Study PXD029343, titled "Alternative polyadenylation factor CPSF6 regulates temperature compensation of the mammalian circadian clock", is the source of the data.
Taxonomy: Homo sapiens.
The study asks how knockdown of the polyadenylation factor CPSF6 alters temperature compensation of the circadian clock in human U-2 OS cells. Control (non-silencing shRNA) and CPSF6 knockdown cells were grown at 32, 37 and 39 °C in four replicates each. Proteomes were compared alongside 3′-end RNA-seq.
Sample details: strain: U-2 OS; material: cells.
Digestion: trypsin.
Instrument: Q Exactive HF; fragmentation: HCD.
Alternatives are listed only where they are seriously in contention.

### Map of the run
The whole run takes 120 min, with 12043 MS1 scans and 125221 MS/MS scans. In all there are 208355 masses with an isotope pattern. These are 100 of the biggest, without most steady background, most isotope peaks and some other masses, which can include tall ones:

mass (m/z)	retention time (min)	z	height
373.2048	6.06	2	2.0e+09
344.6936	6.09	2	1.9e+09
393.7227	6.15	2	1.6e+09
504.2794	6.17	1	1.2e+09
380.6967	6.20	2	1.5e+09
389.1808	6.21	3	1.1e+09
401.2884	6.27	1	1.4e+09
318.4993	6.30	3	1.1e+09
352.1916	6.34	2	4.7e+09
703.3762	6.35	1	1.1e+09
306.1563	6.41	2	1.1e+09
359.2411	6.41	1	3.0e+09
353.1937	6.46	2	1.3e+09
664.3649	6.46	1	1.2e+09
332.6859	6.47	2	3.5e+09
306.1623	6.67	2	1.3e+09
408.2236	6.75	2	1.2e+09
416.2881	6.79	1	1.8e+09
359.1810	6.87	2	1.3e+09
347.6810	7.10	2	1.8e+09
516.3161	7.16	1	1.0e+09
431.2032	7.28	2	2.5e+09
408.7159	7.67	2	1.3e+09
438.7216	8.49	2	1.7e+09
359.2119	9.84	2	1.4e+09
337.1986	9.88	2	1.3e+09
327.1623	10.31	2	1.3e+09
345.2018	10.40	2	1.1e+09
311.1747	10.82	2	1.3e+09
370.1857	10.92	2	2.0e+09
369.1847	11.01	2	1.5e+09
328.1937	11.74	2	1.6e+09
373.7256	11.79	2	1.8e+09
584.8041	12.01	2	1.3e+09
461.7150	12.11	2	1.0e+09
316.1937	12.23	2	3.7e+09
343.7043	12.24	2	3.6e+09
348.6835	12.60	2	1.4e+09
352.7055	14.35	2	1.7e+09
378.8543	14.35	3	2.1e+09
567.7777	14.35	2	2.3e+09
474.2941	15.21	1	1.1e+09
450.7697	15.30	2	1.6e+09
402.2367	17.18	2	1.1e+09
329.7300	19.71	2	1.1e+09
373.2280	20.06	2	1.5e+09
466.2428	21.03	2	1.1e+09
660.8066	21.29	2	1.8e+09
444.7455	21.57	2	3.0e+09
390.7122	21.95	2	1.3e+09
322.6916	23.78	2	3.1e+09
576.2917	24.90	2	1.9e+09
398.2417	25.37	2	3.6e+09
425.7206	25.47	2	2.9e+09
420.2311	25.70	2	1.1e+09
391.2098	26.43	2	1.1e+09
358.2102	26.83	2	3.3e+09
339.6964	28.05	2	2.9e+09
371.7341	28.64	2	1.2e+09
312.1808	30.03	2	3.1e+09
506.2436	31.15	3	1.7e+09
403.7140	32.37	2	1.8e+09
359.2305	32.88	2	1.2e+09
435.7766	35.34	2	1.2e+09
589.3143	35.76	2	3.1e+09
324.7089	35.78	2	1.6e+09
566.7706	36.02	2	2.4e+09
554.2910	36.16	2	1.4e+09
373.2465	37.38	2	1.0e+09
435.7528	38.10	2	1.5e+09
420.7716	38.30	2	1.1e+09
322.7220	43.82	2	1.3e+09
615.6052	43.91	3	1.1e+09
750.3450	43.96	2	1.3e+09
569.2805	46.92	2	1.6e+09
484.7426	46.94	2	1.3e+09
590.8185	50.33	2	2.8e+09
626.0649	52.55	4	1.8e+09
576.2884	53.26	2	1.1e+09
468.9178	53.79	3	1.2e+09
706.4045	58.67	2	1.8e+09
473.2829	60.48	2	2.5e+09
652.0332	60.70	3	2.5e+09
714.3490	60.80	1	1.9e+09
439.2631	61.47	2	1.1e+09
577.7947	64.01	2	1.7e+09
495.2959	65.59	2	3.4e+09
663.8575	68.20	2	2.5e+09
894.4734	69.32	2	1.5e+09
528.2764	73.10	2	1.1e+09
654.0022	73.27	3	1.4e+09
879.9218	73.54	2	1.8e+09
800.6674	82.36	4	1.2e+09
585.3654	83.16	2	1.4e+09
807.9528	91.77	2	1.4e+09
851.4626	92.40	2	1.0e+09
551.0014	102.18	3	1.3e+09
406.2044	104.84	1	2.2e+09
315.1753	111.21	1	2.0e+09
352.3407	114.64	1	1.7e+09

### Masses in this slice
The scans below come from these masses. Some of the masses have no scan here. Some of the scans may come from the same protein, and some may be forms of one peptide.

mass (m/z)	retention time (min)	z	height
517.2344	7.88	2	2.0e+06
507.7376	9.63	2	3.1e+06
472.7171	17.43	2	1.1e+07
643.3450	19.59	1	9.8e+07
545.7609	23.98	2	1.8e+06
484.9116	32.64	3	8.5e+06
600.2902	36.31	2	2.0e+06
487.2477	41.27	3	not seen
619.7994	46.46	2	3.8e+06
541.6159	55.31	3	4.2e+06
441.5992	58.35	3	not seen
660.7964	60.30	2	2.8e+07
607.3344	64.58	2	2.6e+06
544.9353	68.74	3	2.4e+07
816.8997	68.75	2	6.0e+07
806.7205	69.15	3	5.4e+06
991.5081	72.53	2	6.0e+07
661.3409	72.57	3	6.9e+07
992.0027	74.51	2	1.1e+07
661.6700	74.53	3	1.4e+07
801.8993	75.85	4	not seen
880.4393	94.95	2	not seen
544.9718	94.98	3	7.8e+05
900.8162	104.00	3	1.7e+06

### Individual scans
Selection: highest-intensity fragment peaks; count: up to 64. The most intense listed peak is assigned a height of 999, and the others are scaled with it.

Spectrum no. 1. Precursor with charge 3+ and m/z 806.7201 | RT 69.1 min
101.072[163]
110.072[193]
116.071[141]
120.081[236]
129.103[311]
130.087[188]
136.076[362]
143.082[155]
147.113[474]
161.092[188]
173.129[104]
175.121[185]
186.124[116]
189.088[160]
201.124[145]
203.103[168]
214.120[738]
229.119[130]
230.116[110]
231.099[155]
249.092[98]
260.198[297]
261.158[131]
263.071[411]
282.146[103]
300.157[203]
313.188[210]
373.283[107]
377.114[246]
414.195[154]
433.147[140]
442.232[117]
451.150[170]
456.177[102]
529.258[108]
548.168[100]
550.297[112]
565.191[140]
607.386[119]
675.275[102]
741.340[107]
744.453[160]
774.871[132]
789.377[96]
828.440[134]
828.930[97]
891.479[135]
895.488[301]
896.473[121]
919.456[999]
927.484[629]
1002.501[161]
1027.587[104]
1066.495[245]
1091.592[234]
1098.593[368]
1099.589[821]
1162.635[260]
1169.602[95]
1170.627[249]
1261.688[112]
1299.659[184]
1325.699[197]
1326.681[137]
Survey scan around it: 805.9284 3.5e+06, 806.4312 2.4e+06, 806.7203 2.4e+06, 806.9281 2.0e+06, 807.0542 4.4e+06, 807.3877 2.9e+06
Peptide candidates:
1. STM(ox)DNPTTTQYASLM(ox)HSFILK, 0.99
From: Dynein light chain roadblock-type 1 (DYNLRB1, Q9NP97)
Fragment assignments: 927.484 y(16)++, 147.113 y(1), 136.076 imm(Y), 129.103 y(1)-H2O, 895.488 y(16)-CH4SO++, 260.198 y(2), 1162.635 y(10), 377.114 int(M(ox)DN), 120.081 imm(F), 1091.592 y(9), 300.157 int(PTT), 1325.699 y(11), 110.072 imm(H), 161.092 a(2), 130.087 y(1)-NH3, 451.150 b(4), 101.072 imm(Q), 189.088 b(2), 744.453 y(6), 433.147 b(4)-H2O, 565.191 b(5), 891.479 y(7), 828.440 y(14)++, 607.386 y(5), 373.283 y(3), 282.146 int(PTT-H2O), 548.168 b(5)-NH3

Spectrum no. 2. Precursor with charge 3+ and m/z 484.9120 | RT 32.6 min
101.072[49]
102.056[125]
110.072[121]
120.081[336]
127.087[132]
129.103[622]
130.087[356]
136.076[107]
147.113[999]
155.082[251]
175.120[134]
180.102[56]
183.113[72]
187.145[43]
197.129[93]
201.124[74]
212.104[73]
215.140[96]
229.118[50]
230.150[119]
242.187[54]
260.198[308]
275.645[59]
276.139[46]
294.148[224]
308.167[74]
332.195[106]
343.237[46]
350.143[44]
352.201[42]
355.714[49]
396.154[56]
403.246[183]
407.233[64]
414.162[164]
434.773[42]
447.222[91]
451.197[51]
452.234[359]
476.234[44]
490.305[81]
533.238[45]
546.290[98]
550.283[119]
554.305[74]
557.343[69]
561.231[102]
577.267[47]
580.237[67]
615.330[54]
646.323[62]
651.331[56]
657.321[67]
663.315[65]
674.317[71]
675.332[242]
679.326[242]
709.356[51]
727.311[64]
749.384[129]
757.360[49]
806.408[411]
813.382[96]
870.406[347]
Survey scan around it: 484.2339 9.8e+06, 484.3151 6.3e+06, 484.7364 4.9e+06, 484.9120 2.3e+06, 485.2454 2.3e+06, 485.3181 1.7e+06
Peptide candidates:
1. RFVM(ox)EVEVDGQK, 0.99
From: Interleukin enhancer-binding factor 3 (ILF3, Q12906) (or a close relative)
Fragment assignments: 147.113 y(1), 129.103 y(1)-H2O, 130.087 y(1)-NH3, 120.081 imm(F), 675.332 y(6), 679.326 b(5), 403.246 b(3), 102.056 imm(E), 550.283 b(4), 332.195 y(3), 546.290 y(5), 447.222 y(4), 657.321 y(6)-H2O, 275.645 b(4)++, 651.331 a(5), 615.330 b(5)-CH4SO, 101.072 imm(Q)

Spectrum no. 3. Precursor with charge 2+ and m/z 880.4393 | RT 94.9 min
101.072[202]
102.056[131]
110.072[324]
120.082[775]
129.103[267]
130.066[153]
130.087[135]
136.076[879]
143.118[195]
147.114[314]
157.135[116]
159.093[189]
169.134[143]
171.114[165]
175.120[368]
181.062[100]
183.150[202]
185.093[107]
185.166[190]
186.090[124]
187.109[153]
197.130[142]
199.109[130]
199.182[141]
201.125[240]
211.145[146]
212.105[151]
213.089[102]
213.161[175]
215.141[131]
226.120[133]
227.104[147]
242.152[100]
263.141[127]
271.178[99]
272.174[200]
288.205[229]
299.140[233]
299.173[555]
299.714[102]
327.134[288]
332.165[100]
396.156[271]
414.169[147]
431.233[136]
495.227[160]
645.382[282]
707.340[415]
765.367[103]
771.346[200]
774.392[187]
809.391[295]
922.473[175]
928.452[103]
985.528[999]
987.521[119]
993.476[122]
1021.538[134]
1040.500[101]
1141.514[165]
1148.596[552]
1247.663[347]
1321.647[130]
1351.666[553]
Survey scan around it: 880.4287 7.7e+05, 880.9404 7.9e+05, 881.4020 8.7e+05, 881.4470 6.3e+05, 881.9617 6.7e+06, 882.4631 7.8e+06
Peptide candidates:
1. YYSVVYPGWPIYPR, 0.90
From: Glioma pathogenesis-related protein 1 (GLIPR1, P48060)
Fragment assignments: 985.528 y(8), 136.076 imm(Y), 1148.596 y(9), 175.120 y(1), 1247.663 y(10), 327.134 b(2), 645.382 y(5), 396.156 b(3)-H2O, 299.140 a(2), 272.174 y(2), 159.093 imm(W), 495.227 b(4)-H2O, 414.169 b(3)

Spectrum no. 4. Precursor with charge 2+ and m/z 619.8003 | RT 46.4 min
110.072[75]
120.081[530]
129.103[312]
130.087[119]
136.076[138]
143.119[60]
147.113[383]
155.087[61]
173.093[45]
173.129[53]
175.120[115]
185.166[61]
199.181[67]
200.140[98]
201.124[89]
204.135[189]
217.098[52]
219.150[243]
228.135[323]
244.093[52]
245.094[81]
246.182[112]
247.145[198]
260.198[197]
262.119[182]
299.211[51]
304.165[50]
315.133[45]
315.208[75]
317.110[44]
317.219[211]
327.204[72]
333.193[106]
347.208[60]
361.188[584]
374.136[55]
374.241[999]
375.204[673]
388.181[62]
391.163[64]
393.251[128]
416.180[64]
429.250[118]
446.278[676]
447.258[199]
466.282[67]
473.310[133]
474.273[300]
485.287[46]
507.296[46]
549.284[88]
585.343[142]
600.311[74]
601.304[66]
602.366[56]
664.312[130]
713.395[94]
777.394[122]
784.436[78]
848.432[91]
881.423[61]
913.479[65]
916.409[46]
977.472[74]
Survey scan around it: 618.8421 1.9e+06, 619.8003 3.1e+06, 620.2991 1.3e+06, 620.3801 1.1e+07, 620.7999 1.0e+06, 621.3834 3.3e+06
Peptide candidates:
1. FNEALDIM(ox)NR, 0.99
From: Tuftelin-interacting protein 11 (TFIP11, Q9UBB9)
Fragment assignments: 120.081 imm(F), 262.119 b(2), 664.312 y(5), 777.394 y(6), 175.120 y(1), 713.395 y(6)-CH4SO, 848.432 y(7), 549.284 y(4), 245.094 b(2)-NH3, 784.436 y(7)-CH4SO, 600.311 y(5)-CH4SO, 977.472 y(8), 913.479 y(8)-CH4SO, 391.163 b(3), 374.136 b(3)-NH3, 485.287 y(4)-CH4SO

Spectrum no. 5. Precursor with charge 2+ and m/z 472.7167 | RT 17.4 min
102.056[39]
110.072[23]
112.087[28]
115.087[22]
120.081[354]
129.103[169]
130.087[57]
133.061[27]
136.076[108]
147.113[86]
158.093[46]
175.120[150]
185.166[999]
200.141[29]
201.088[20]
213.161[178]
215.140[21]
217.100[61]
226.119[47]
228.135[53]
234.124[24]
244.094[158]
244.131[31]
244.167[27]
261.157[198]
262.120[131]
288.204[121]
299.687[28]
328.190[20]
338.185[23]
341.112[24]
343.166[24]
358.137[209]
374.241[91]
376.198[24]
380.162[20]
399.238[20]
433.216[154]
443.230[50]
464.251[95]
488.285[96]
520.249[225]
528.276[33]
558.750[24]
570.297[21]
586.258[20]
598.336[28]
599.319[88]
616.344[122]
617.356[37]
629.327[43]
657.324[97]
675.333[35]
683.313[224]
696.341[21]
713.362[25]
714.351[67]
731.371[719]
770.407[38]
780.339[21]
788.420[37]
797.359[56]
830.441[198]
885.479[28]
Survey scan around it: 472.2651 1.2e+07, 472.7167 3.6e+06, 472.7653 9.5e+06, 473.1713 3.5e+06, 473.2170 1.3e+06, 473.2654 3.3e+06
Peptide candidates:
1. FNYSGSGGR, 0.99
From: Interleukin enhancer-binding factor 3 (ILF3, Q12906)
Fragment assignments: 120.081 imm(F), 520.249 y(6), 683.313 y(7), 433.216 y(5), 175.120 y(1), 262.120 b(2), 136.076 imm(Y), 797.359 y(8), 158.093 y(1)-NH3, 112.087 imm(R-NH3), 234.124 a(2), 376.198 y(4)
Further peaks fit a co-eluting peptide: LVDQNLNK (2+), giving 147.113 y(1), 213.161 b(2), 261.157 y(2), 328.190 b(3), 374.241 y(3), 488.285 y(4), 616.344 y(5), 731.371 y(6), 830.441 y(7)

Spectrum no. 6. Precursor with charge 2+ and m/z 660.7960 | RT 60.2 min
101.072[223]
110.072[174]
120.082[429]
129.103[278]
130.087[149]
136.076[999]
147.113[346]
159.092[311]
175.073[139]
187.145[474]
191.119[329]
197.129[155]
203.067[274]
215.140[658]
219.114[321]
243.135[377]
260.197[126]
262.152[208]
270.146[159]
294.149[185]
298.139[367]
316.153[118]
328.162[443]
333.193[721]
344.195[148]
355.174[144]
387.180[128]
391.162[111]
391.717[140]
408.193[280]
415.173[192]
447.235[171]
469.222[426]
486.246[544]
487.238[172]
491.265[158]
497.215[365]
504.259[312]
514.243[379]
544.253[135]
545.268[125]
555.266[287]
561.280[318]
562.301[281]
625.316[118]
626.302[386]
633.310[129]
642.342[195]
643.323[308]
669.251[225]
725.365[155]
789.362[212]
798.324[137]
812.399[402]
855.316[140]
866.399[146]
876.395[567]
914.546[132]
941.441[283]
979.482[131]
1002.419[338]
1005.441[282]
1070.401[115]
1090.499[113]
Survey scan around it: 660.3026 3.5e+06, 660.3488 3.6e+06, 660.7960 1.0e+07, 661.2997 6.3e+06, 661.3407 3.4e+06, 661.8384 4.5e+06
Peptide candidates:
1. N(deam)SLESYAFNM(ox)K, 0.98
From: Heat shock cognate 71 kDa protein (HSPA8, P11142)
Fragment assignments: 136.076 imm(Y), 876.395 y(7), 120.082 imm(F), 812.399 y(7)-CH4SO, 626.302 y(5), 298.139 b(3)-H2O, 147.113 y(1), 555.266 y(4), 941.441 y(8)-CH4SO, 1005.441 y(8), 562.301 y(5)-CH4SO, 408.193 y(3), 129.103 y(1)-H2O, 203.067 b(2), 789.362 y(6), 294.149 y(2), 491.265 y(4)-CH4SO, 725.365 y(6)-CH4SO, 130.087 y(1)-NH3, 344.195 y(3)-CH4SO, 175.073 a(2), 316.153 b(3), 391.162 y(3)-NH3

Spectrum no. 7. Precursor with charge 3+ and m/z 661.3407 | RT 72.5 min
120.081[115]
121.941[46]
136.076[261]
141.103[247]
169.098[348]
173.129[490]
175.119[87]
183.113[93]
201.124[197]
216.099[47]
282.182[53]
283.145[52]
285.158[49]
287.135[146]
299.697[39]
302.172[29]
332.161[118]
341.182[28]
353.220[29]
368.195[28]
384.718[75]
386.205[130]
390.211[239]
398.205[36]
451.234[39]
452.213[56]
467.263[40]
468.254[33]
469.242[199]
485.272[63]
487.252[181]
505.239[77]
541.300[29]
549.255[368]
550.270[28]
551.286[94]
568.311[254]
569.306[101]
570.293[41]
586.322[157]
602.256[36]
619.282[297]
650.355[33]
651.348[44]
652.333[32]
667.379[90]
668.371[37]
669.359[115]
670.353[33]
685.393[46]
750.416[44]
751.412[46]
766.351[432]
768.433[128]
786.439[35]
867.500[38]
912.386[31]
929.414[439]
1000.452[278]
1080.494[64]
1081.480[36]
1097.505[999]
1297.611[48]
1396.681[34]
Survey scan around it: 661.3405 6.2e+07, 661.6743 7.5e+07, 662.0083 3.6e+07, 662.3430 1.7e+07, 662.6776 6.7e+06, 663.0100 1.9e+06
Peptide candidates:
1. TVTNAVVTVPAYFNDSQR, 0.99
From: Heat shock cognate 71 kDa protein (HSPA8, P11142)
Fragment assignments: 1097.505 y(9), 173.129 a(2), 929.414 y(7), 766.351 y(6), 549.255 y(9)++, 169.098 int(PA), 619.282 y(5), 1000.452 y(8), 136.076 imm(Y), 568.311 b(6)-H2O, 141.103 int(PA-CO), 390.211 y(3), 469.242 b(5)-H2O, 201.124 b(2), 487.252 b(5), 586.322 b(6), 287.135 int(TNA), 386.205 int(VTNA), 768.433 b(8)-H2O, 332.161 int(PAY), 120.081 imm(F), 183.113 b(2)-H2O, 667.379 b(7)-H2O, 175.119 y(1), 505.239 y(4), 285.158 int(NAV), 1297.611 y(11), 216.099 int(TN), 685.393 b(7), 867.500 b(9)-H2O, 602.256 y(5)-NH3, 398.205 b(4)-H2O, 786.439 b(8), 1396.681 y(12), 912.386 y(7)-NH3, 302.172 b(3)

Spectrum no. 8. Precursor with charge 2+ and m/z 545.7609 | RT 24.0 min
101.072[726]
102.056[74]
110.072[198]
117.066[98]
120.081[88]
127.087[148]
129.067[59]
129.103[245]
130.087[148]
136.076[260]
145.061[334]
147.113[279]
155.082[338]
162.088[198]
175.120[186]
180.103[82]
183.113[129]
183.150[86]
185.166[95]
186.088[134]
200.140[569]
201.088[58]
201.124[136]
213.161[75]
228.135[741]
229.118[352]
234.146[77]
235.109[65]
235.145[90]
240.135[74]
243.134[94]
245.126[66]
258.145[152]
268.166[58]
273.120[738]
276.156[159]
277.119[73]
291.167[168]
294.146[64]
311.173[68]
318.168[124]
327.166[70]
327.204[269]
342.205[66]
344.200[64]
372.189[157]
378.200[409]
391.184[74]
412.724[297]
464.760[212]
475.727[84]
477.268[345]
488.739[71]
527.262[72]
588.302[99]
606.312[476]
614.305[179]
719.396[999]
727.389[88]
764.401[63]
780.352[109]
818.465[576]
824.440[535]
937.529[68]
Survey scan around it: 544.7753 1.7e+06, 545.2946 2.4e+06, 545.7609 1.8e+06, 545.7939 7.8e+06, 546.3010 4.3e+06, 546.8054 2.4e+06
Peptide candidates:
1. NPVM(ox)ELN(deam)EK, 0.80
From: Interleukin enhancer-binding factor 3 (ILF3, Q12906) (or a close relative), if the peptide is right
Fragment assignments: 147.113 y(1), 129.103 y(1)-H2O, 276.156 y(2), 258.145 y(2)-H2O, 130.087 y(1)-NH3, 780.352 y(6), 391.184 y(3), 102.056 imm(E), 488.739 y(8)++, 311.173 b(3), 294.146 b(3)-NH3

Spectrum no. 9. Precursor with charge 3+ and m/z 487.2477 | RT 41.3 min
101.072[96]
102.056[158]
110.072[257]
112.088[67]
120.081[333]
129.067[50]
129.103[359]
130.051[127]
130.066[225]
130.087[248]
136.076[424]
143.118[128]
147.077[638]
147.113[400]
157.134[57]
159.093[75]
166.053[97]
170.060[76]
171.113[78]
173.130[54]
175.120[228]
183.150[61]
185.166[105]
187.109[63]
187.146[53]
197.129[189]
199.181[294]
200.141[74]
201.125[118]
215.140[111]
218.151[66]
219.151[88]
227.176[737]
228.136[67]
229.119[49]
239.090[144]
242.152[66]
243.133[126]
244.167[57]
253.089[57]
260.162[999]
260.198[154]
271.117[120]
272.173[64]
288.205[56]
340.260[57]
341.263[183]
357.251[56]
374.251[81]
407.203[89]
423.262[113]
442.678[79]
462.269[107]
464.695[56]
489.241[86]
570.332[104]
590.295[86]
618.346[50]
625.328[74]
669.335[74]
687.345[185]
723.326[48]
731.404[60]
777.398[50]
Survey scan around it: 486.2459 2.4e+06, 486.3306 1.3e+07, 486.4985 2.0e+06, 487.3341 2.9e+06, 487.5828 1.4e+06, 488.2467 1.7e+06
Peptide candidates:
1. VLQDM(ox)GLPTGAEGR, 0.90
From: Interleukin enhancer-binding factor 3 (ILF3, Q12906)
Fragment assignments: 175.120 y(1), 687.345 y(7), 102.056 imm(E), 185.166 a(2), 101.072 imm(Q), 590.295 y(6), 489.241 y(5), 669.335 y(7)-H2O, 112.088 imm(R-NH3)

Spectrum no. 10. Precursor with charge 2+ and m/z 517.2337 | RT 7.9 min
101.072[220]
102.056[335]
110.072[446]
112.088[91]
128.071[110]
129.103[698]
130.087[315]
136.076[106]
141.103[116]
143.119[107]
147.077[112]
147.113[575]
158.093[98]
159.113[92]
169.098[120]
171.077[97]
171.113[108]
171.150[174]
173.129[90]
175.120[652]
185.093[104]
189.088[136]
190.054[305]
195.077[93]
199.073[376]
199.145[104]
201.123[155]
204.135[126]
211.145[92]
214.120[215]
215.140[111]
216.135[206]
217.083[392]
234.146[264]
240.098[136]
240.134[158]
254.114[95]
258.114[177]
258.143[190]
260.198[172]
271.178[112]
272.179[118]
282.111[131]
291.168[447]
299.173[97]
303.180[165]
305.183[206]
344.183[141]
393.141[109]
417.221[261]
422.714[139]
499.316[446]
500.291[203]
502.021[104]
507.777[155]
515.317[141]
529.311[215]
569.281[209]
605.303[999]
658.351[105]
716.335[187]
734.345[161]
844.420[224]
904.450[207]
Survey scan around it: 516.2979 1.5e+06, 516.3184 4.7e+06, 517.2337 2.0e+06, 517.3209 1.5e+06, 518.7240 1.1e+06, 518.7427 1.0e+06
Peptide candidates:
1. (pyro)-QTSESTNQR, 0.99
From: Transmembrane emp24 domain-containing protein 9 (TMED9, Q9BVK6)
Fragment assignments: 605.303 y(5), 175.120 y(1), 102.056 imm(E), 417.221 y(3), 101.072 imm(Q), 716.335 y(6)-H2O, 303.180 y(2), 734.345 y(6), 282.111 b(3)-H2O, 185.093 a(2), 158.093 y(1)-NH3, 195.077 b(2)-H2O, 112.088 imm(R-NH3)

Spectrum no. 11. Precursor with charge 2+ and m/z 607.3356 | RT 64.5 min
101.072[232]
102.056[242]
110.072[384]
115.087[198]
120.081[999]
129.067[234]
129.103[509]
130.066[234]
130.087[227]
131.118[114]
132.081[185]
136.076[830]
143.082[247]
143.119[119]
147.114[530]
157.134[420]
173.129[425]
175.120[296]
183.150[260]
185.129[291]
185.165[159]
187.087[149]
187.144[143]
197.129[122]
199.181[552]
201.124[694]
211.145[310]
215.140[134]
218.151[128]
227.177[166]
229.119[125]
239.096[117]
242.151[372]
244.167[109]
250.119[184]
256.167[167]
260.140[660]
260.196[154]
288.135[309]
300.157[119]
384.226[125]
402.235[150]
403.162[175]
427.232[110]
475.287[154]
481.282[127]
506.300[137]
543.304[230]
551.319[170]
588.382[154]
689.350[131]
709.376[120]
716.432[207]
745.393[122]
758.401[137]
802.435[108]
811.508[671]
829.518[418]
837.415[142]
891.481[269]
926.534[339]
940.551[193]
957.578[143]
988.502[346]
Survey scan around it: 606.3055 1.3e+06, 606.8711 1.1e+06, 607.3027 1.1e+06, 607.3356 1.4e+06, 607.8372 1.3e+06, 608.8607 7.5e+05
Peptide candidates:
1. TWDPALAQIAK, 0.55
From: Glioma pathogenesis-related protein 1 (GLIPR1, P48060), if the peptide is right
Fragment assignments: 201.124 y(2)-NH3, 811.508 y(8), 260.140 a(2), 147.114 y(1), 129.103 y(1)-H2O, 926.534 y(9), 288.135 b(2), 101.072 imm(Q), 130.087 y(1)-NH3, 403.162 b(3), 256.167 int(ALA), 218.151 y(2), 481.282 int(PALAQ), 384.226 int(ALAQ)

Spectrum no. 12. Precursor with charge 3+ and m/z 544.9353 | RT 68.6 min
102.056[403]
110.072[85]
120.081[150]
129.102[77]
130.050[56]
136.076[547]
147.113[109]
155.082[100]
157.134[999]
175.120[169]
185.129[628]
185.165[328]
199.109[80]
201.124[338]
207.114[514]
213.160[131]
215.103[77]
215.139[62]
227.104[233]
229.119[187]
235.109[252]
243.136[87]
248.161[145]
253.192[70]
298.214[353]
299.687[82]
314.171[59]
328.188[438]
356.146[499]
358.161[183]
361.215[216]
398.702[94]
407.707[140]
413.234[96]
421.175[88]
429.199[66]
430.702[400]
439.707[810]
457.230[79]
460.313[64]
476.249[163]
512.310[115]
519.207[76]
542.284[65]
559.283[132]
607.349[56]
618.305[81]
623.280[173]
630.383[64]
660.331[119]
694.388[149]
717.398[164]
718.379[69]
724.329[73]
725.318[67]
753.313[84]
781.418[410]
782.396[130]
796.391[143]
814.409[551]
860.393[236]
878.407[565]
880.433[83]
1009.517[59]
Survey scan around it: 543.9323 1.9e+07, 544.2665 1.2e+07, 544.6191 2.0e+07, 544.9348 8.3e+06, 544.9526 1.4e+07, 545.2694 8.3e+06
Peptide candidates:
1. SFYPEEVSSM(ox)VLTK, 0.99
From: Heat shock cognate 71 kDa protein (HSPA8, P11142)
Fragment assignments: 136.076 imm(Y), 207.114 a(2), 781.418 y(7), 102.056 imm(E), 235.109 b(2), 120.081 imm(F), 694.388 y(6), 248.161 y(2), 147.113 y(1), 753.313 b(6), 618.305 y(11)++, 129.102 y(1)-H2O, 725.318 a(6), 460.313 y(4), 630.383 y(6)-CH4SO, 1009.517 y(9), 607.349 y(5)
Further peaks fit a co-eluting peptide: AILVDLEPGTM(ox)DSVR (3+), giving 175.120 y(1), 185.129 b(2), 298.214 b(3), 476.249 y(4), 512.310 b(5), 623.280 y(5), 724.329 y(6), 878.407 y(8)

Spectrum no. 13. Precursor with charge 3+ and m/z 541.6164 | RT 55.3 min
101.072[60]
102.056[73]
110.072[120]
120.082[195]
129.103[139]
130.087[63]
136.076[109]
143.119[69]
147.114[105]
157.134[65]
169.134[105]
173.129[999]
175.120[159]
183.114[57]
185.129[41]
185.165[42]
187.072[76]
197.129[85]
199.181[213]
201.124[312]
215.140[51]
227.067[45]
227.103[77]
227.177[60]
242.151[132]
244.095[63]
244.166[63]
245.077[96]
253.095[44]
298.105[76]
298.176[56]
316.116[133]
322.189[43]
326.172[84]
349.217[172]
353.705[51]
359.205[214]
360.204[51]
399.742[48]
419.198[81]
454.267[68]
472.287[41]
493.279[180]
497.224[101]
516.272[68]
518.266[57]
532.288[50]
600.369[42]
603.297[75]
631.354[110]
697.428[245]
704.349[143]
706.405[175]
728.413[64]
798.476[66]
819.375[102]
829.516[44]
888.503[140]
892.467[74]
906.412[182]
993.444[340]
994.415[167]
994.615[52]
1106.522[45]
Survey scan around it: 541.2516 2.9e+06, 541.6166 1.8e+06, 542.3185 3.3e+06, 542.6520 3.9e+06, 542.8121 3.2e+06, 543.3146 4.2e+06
Peptide candidates:
1. ILDQNFGEPHIPSR, 0.90
From: Phosphatase and actin regulator 4 (PHACTR4, Q8IZ21)
Fragment assignments: 359.205 y(3), 199.181 a(2), 120.082 imm(F), 706.405 y(6), 175.120 y(1), 110.072 imm(H), 892.467 y(8), 102.056 imm(E), 101.072 imm(Q), 227.177 b(2), 353.705 y(6)++, 472.287 y(4)
Further peaks fit a co-eluting peptide: SLEDALSSDTSGHFR (3+), giving 201.124 b(2), 322.189 y(2), 516.272 y(4), 704.349 y(6), 819.375 y(7), 906.412 y(8), 993.444 y(9), 1106.522 y(10)

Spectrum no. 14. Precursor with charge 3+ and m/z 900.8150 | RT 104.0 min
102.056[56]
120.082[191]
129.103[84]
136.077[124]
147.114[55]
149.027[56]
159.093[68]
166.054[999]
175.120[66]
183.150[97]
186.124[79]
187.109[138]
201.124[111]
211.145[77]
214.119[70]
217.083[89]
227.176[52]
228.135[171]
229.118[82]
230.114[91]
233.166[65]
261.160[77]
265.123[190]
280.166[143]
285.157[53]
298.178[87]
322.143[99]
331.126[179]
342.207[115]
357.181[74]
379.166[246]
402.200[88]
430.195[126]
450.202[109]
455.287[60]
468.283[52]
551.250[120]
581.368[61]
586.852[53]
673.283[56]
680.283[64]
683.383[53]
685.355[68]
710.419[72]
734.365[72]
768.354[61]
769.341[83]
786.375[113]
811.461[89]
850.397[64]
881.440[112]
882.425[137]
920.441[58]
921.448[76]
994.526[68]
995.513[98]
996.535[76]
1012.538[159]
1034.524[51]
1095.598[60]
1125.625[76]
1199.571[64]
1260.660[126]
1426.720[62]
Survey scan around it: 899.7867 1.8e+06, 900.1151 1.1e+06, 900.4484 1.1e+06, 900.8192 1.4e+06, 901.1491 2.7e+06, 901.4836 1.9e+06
Peptide candidates:
1. SENVQDLLLLDVTPLSLGIETAGGVM(ox), 0.99
From: Heat shock cognate 71 kDa protein (HSPA8, P11142) (or a close relative)
Fragment assignments: 166.054 y(1), 379.166 y(4), 265.123 y(2), 331.126 b(3), 228.135 int(VQ), 1012.538 b(9), 280.166 int(VTP-H2O), 882.425 b(8)-NH3, 1260.660 y(13), 430.195 b(4), 551.250 y(6), 786.375 b(7), 881.440 b(8)-H2O, 201.124 y(2)-CH4SO, 450.202 y(5), 322.143 y(3), 995.513 b(9)-NH3, 183.150 int(PL-CO), 230.114 int(TAG), 217.083 b(2), 402.200 a(4), 298.178 int(VTP), 769.341 b(7)-NH3, 229.118 int(DL), 186.124 int(NV-CO), 211.145 int(PL), 1125.625 b(10), 357.181 int(QDL), 214.119 int(NV), 994.526 b(9)-H2O, 850.397 y(9), 680.283 y(7), 768.354 b(7)-H2O, 581.368 int(PLSLGI), 455.287 int(DLLL), 673.283 b(6), 102.056 imm(E), 285.157 int(AGGV), 227.176 int(LL), 468.283 int(PLSLG)

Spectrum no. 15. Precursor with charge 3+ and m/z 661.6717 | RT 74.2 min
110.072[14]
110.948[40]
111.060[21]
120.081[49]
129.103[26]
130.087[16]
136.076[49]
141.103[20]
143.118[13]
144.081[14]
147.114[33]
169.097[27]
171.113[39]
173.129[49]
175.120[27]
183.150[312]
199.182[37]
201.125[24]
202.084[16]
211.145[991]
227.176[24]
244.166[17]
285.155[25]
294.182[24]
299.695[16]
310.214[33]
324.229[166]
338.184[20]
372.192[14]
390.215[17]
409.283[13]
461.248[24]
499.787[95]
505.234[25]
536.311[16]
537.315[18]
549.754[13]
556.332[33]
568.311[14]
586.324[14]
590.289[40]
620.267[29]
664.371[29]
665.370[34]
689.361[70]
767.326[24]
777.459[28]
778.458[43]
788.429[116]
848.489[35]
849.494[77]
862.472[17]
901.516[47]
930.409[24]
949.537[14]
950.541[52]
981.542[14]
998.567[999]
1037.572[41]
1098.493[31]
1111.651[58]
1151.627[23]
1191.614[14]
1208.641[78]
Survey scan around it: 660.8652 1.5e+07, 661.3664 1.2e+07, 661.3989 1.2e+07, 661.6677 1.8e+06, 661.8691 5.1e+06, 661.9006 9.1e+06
Relative to scan 7, this peptide measures about 0.99 Da heavier. The peaks in common include scan 7's b(2), b(6), y(1), y(3) and y(4). Shifted by that mass, divided by the ion's charge: that scan's y(5) to 620.267, y(6) to 767.326, y(7) to 930.409, y(9) to 1098.493, y(9)++ to 549.754.
Peptide candidates:
1. TVTNAVVTVPAYFN(deam)DSQR, 0.90
From: Heat shock cognate 71 kDa protein (HSPA8, P11142)
Fragment assignments: 120.081 imm(F), 136.076 imm(Y), 173.129 a(2), 590.289 y(10)-H2O++, 1098.493 y(9), 620.267 y(5), 175.120 y(1), 505.234 y(4), 767.326 y(6), 201.125 b(2), 930.409 y(7), 390.215 y(3), 372.192 y(3)-H2O, 568.311 b(6)-H2O, 586.324 b(6), 549.754 y(9)++

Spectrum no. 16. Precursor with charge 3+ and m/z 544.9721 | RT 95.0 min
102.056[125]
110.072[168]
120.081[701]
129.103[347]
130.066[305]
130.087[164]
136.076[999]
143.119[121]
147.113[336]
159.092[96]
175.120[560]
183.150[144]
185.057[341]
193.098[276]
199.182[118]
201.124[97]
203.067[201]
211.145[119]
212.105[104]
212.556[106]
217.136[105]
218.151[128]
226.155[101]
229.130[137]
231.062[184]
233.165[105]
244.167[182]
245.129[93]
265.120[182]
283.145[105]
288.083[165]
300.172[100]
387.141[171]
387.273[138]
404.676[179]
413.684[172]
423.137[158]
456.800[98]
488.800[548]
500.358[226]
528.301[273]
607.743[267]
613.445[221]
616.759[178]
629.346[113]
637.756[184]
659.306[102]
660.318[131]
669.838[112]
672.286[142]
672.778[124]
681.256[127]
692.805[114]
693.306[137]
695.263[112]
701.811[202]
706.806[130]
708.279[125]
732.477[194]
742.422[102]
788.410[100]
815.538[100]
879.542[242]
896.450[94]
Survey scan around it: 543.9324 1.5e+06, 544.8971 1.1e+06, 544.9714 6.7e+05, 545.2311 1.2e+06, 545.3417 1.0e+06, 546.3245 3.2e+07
Peptide candidates:
1. TM(ox)LETEEGILLLVR, 0.90
From: Protein diaphanous homolog 1 (DIAPH1, O60610)
Fragment assignments: 175.120 y(1), 500.358 y(4), 613.445 y(5), 387.273 y(3), 102.056 imm(E), 456.800 y(8)++

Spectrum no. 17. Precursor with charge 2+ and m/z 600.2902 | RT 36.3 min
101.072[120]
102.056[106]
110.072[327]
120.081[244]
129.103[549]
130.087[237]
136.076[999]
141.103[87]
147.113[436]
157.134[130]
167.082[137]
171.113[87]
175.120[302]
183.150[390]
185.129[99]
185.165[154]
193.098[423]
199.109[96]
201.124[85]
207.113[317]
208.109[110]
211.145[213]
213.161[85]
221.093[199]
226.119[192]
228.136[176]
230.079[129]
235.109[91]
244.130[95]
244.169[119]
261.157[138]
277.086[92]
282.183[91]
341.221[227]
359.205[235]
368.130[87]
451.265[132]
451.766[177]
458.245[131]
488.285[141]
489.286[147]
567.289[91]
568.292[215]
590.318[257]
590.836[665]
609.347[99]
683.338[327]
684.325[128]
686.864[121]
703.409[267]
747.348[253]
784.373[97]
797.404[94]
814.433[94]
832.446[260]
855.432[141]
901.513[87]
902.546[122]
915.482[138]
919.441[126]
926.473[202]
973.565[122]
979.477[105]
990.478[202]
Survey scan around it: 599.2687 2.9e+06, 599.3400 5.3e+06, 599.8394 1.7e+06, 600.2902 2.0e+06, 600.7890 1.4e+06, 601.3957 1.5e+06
Peptide candidates:
1. GYM(ox)EIEQSVK, 0.99
From: Keratinocyte-associated transmembrane protein 2 (KCT2, Q8NC54) (or a close relative)
Fragment assignments: 136.076 imm(Y), 129.103 y(1)-H2O, 147.113 y(1), 193.098 a(2), 703.409 y(6), 832.446 y(7), 590.318 y(5), 130.087 y(1)-NH3, 568.292 parent-CH4SO++, 221.093 b(2), 915.482 y(8)-CH4SO, 101.072 imm(Q), 102.056 imm(E), 979.477 y(8), 814.433 y(7)-H2O, 368.130 b(3)

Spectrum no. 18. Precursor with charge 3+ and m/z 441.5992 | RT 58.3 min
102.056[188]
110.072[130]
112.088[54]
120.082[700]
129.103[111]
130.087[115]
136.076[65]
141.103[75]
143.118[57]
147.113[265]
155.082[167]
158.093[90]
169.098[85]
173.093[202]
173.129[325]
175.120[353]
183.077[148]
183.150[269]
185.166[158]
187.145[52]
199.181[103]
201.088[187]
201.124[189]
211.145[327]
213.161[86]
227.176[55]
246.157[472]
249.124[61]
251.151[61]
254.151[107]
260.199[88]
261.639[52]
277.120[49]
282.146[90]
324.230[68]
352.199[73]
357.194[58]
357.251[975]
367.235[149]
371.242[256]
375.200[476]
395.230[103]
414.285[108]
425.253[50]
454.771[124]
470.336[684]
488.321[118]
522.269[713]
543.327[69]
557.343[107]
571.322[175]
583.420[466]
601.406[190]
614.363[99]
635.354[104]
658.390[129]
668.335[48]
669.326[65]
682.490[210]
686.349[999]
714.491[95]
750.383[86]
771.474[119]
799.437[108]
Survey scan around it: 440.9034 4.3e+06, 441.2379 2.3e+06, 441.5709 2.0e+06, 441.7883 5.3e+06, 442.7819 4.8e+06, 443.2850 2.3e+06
Peptide candidates:
1. SLTIHLTSPVVR, 0.90
From: Interleukin enhancer-binding factor 3 (ILF3, Q12906)
Fragment assignments: 175.120 y(1), 173.129 a(2), 201.124 b(2), 110.072 imm(H), 658.390 y(6), 454.771 y(8)++, 771.474 y(7), 557.343 y(5), 158.093 y(1)-NH3, 112.088 imm(R-NH3)

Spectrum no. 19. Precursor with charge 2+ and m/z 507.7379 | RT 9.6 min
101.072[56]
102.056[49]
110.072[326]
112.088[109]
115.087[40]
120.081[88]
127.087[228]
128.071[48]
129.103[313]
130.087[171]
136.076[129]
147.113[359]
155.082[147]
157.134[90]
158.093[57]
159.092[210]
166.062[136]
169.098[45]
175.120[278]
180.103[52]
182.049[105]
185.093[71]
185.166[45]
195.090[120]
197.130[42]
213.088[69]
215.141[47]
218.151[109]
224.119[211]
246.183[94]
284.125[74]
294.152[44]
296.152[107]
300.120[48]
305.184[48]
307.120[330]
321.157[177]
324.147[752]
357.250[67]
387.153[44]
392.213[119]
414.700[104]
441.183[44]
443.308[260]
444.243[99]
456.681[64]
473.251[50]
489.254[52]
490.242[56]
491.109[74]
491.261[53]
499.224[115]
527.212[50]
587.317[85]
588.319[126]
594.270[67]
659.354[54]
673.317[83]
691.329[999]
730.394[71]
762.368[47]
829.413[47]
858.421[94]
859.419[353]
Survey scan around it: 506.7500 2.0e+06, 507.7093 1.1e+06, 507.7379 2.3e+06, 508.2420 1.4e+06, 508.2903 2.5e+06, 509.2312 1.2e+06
Peptide candidates:
1. WHPSDSSAK, 0.99
From: Tuftelin-interacting protein 11 (TFIP11, Q9UBB9)
Fragment assignments: 691.329 y(7), 324.147 b(2), 147.113 y(1), 110.072 imm(H), 129.103 y(1)-H2O, 159.092 imm(W), 130.087 y(1)-NH3, 392.213 y(4), 499.224 parent-NH3++, 218.151 y(2), 296.152 a(2), 414.700 y(8)++, 673.317 y(7)-H2O, 185.093 int(PS), 594.270 y(6), 300.120 int(PSD), 305.184 y(3), 387.153 int(PSDS)

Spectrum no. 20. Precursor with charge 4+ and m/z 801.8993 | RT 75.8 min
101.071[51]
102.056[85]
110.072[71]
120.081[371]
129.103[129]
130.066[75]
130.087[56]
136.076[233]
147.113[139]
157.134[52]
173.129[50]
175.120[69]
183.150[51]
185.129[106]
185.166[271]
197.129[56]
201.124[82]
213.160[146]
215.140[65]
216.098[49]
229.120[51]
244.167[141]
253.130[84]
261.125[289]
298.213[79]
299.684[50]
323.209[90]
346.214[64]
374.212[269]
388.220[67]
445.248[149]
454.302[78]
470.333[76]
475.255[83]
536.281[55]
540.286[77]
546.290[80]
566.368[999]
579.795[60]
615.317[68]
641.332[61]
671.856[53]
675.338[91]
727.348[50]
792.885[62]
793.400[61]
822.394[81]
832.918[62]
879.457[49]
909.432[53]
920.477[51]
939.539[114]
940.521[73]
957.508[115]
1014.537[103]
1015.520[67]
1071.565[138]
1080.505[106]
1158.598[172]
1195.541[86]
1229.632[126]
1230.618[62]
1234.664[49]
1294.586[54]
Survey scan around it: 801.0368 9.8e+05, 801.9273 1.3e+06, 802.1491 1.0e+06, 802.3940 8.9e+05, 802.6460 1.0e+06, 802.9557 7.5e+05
Peptide candidates:
1. LVSQTGPVHAPIFTM(ox)SVEVDGNSFEASGPSK, 0.90
From: Interleukin enhancer-binding factor 3 (ILF3, Q12906)
Fragment assignments: 120.081 imm(F), 185.166 a(2), 213.160 b(2), 147.113 y(1), 129.103 y(1)-H2O, 1080.505 y(11), 675.338 y(7), 1195.541 y(12), 102.056 imm(E), 475.255 y(5), 822.394 y(8), 546.290 y(6), 110.072 imm(H), 388.220 y(4), 832.918 b(16)-H2O++, 130.087 y(1)-NH3, 1294.586 y(13), 909.432 y(9), 229.120 y(5)-H2O++, 101.071 imm(Q), 216.098 int(ASG)

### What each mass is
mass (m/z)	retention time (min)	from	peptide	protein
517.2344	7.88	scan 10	(pyro)-QTSESTNQR	TMED9
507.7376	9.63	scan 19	WHPSDSSAK	TFIP11
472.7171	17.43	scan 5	FNYSGSGGR	ILF3
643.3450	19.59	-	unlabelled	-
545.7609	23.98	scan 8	NPVM(ox)ELN(deam)EK (uncertain)	ILF3 (or a close relative), if the peptide is right
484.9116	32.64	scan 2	RFVM(ox)EVEVDGQK	ILF3 (or a close relative)
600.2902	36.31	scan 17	GYM(ox)EIEQSVK	KCT2 (or a close relative)
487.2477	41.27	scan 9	VLQDM(ox)GLPTGAEGR	ILF3
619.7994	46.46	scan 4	FNEALDIM(ox)NR	TFIP11
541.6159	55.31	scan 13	ILDQNFGEPHIPSR	PHACTR4
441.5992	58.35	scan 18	SLTIHLTSPVVR	ILF3
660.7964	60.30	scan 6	N(deam)SLESYAFNM(ox)K	HSPA8
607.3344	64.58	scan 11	TWDPALAQIAK (uncertain)	GLIPR1, if the peptide is right
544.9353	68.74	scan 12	SFYPEEVSSM(ox)VLTK	HSPA8
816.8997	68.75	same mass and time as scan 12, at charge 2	SFYPEEVSSM(ox)VLTK	HSPA8
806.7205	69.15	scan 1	STM(ox)DNPTTTQYASLM(ox)HSFILK	DYNLRB1
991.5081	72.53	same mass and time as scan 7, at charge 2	TVTNAVVTVPAYFNDSQR	HSPA8
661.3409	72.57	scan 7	TVTNAVVTVPAYFNDSQR	HSPA8
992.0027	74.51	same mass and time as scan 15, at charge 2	TVTNAVVTVPAYFN(deam)DSQR	HSPA8
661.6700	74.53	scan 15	TVTNAVVTVPAYFN(deam)DSQR	HSPA8
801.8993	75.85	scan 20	LVSQTGPVHAPIFTM(ox)SVEVDGNSFEASGPSK	ILF3
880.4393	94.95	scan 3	YYSVVYPGWPIYPR	GLIPR1
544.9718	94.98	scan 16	TM(ox)LETEEGILLLVR	DIAPH1
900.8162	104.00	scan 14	SENVQDLLLLDVTPLSLGIETAGGVM(ox)	HSPA8 (or a close relative)

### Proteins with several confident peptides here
- Scans 2, 5, 9, 18 and 20: 5 peptides of Interleukin enhancer-binding factor 3 (ILF3, Q12906). These scans cover residues 166-177, 420-450, 461-474, 554-565 and 807-815 of its 894 residues. 1 of the peptides could also come from a close relative. Scan 8 may belong here too.
- Scans 4 and 19: 2 peptides of Tuftelin-interacting protein 11 (TFIP11, Q9UBB9). These scans cover residues 581-589 and 704-713 of its 837 residues.
- Scans 6, 7, 12, 14 and 15: 4 peptides of Heat shock cognate 71 kDa protein (HSPA8, P11142). These scans cover residues 113-126, 138-155, 385-410 and 540-550 of its 646 residues. 1 of the peptides could also come from a close relative.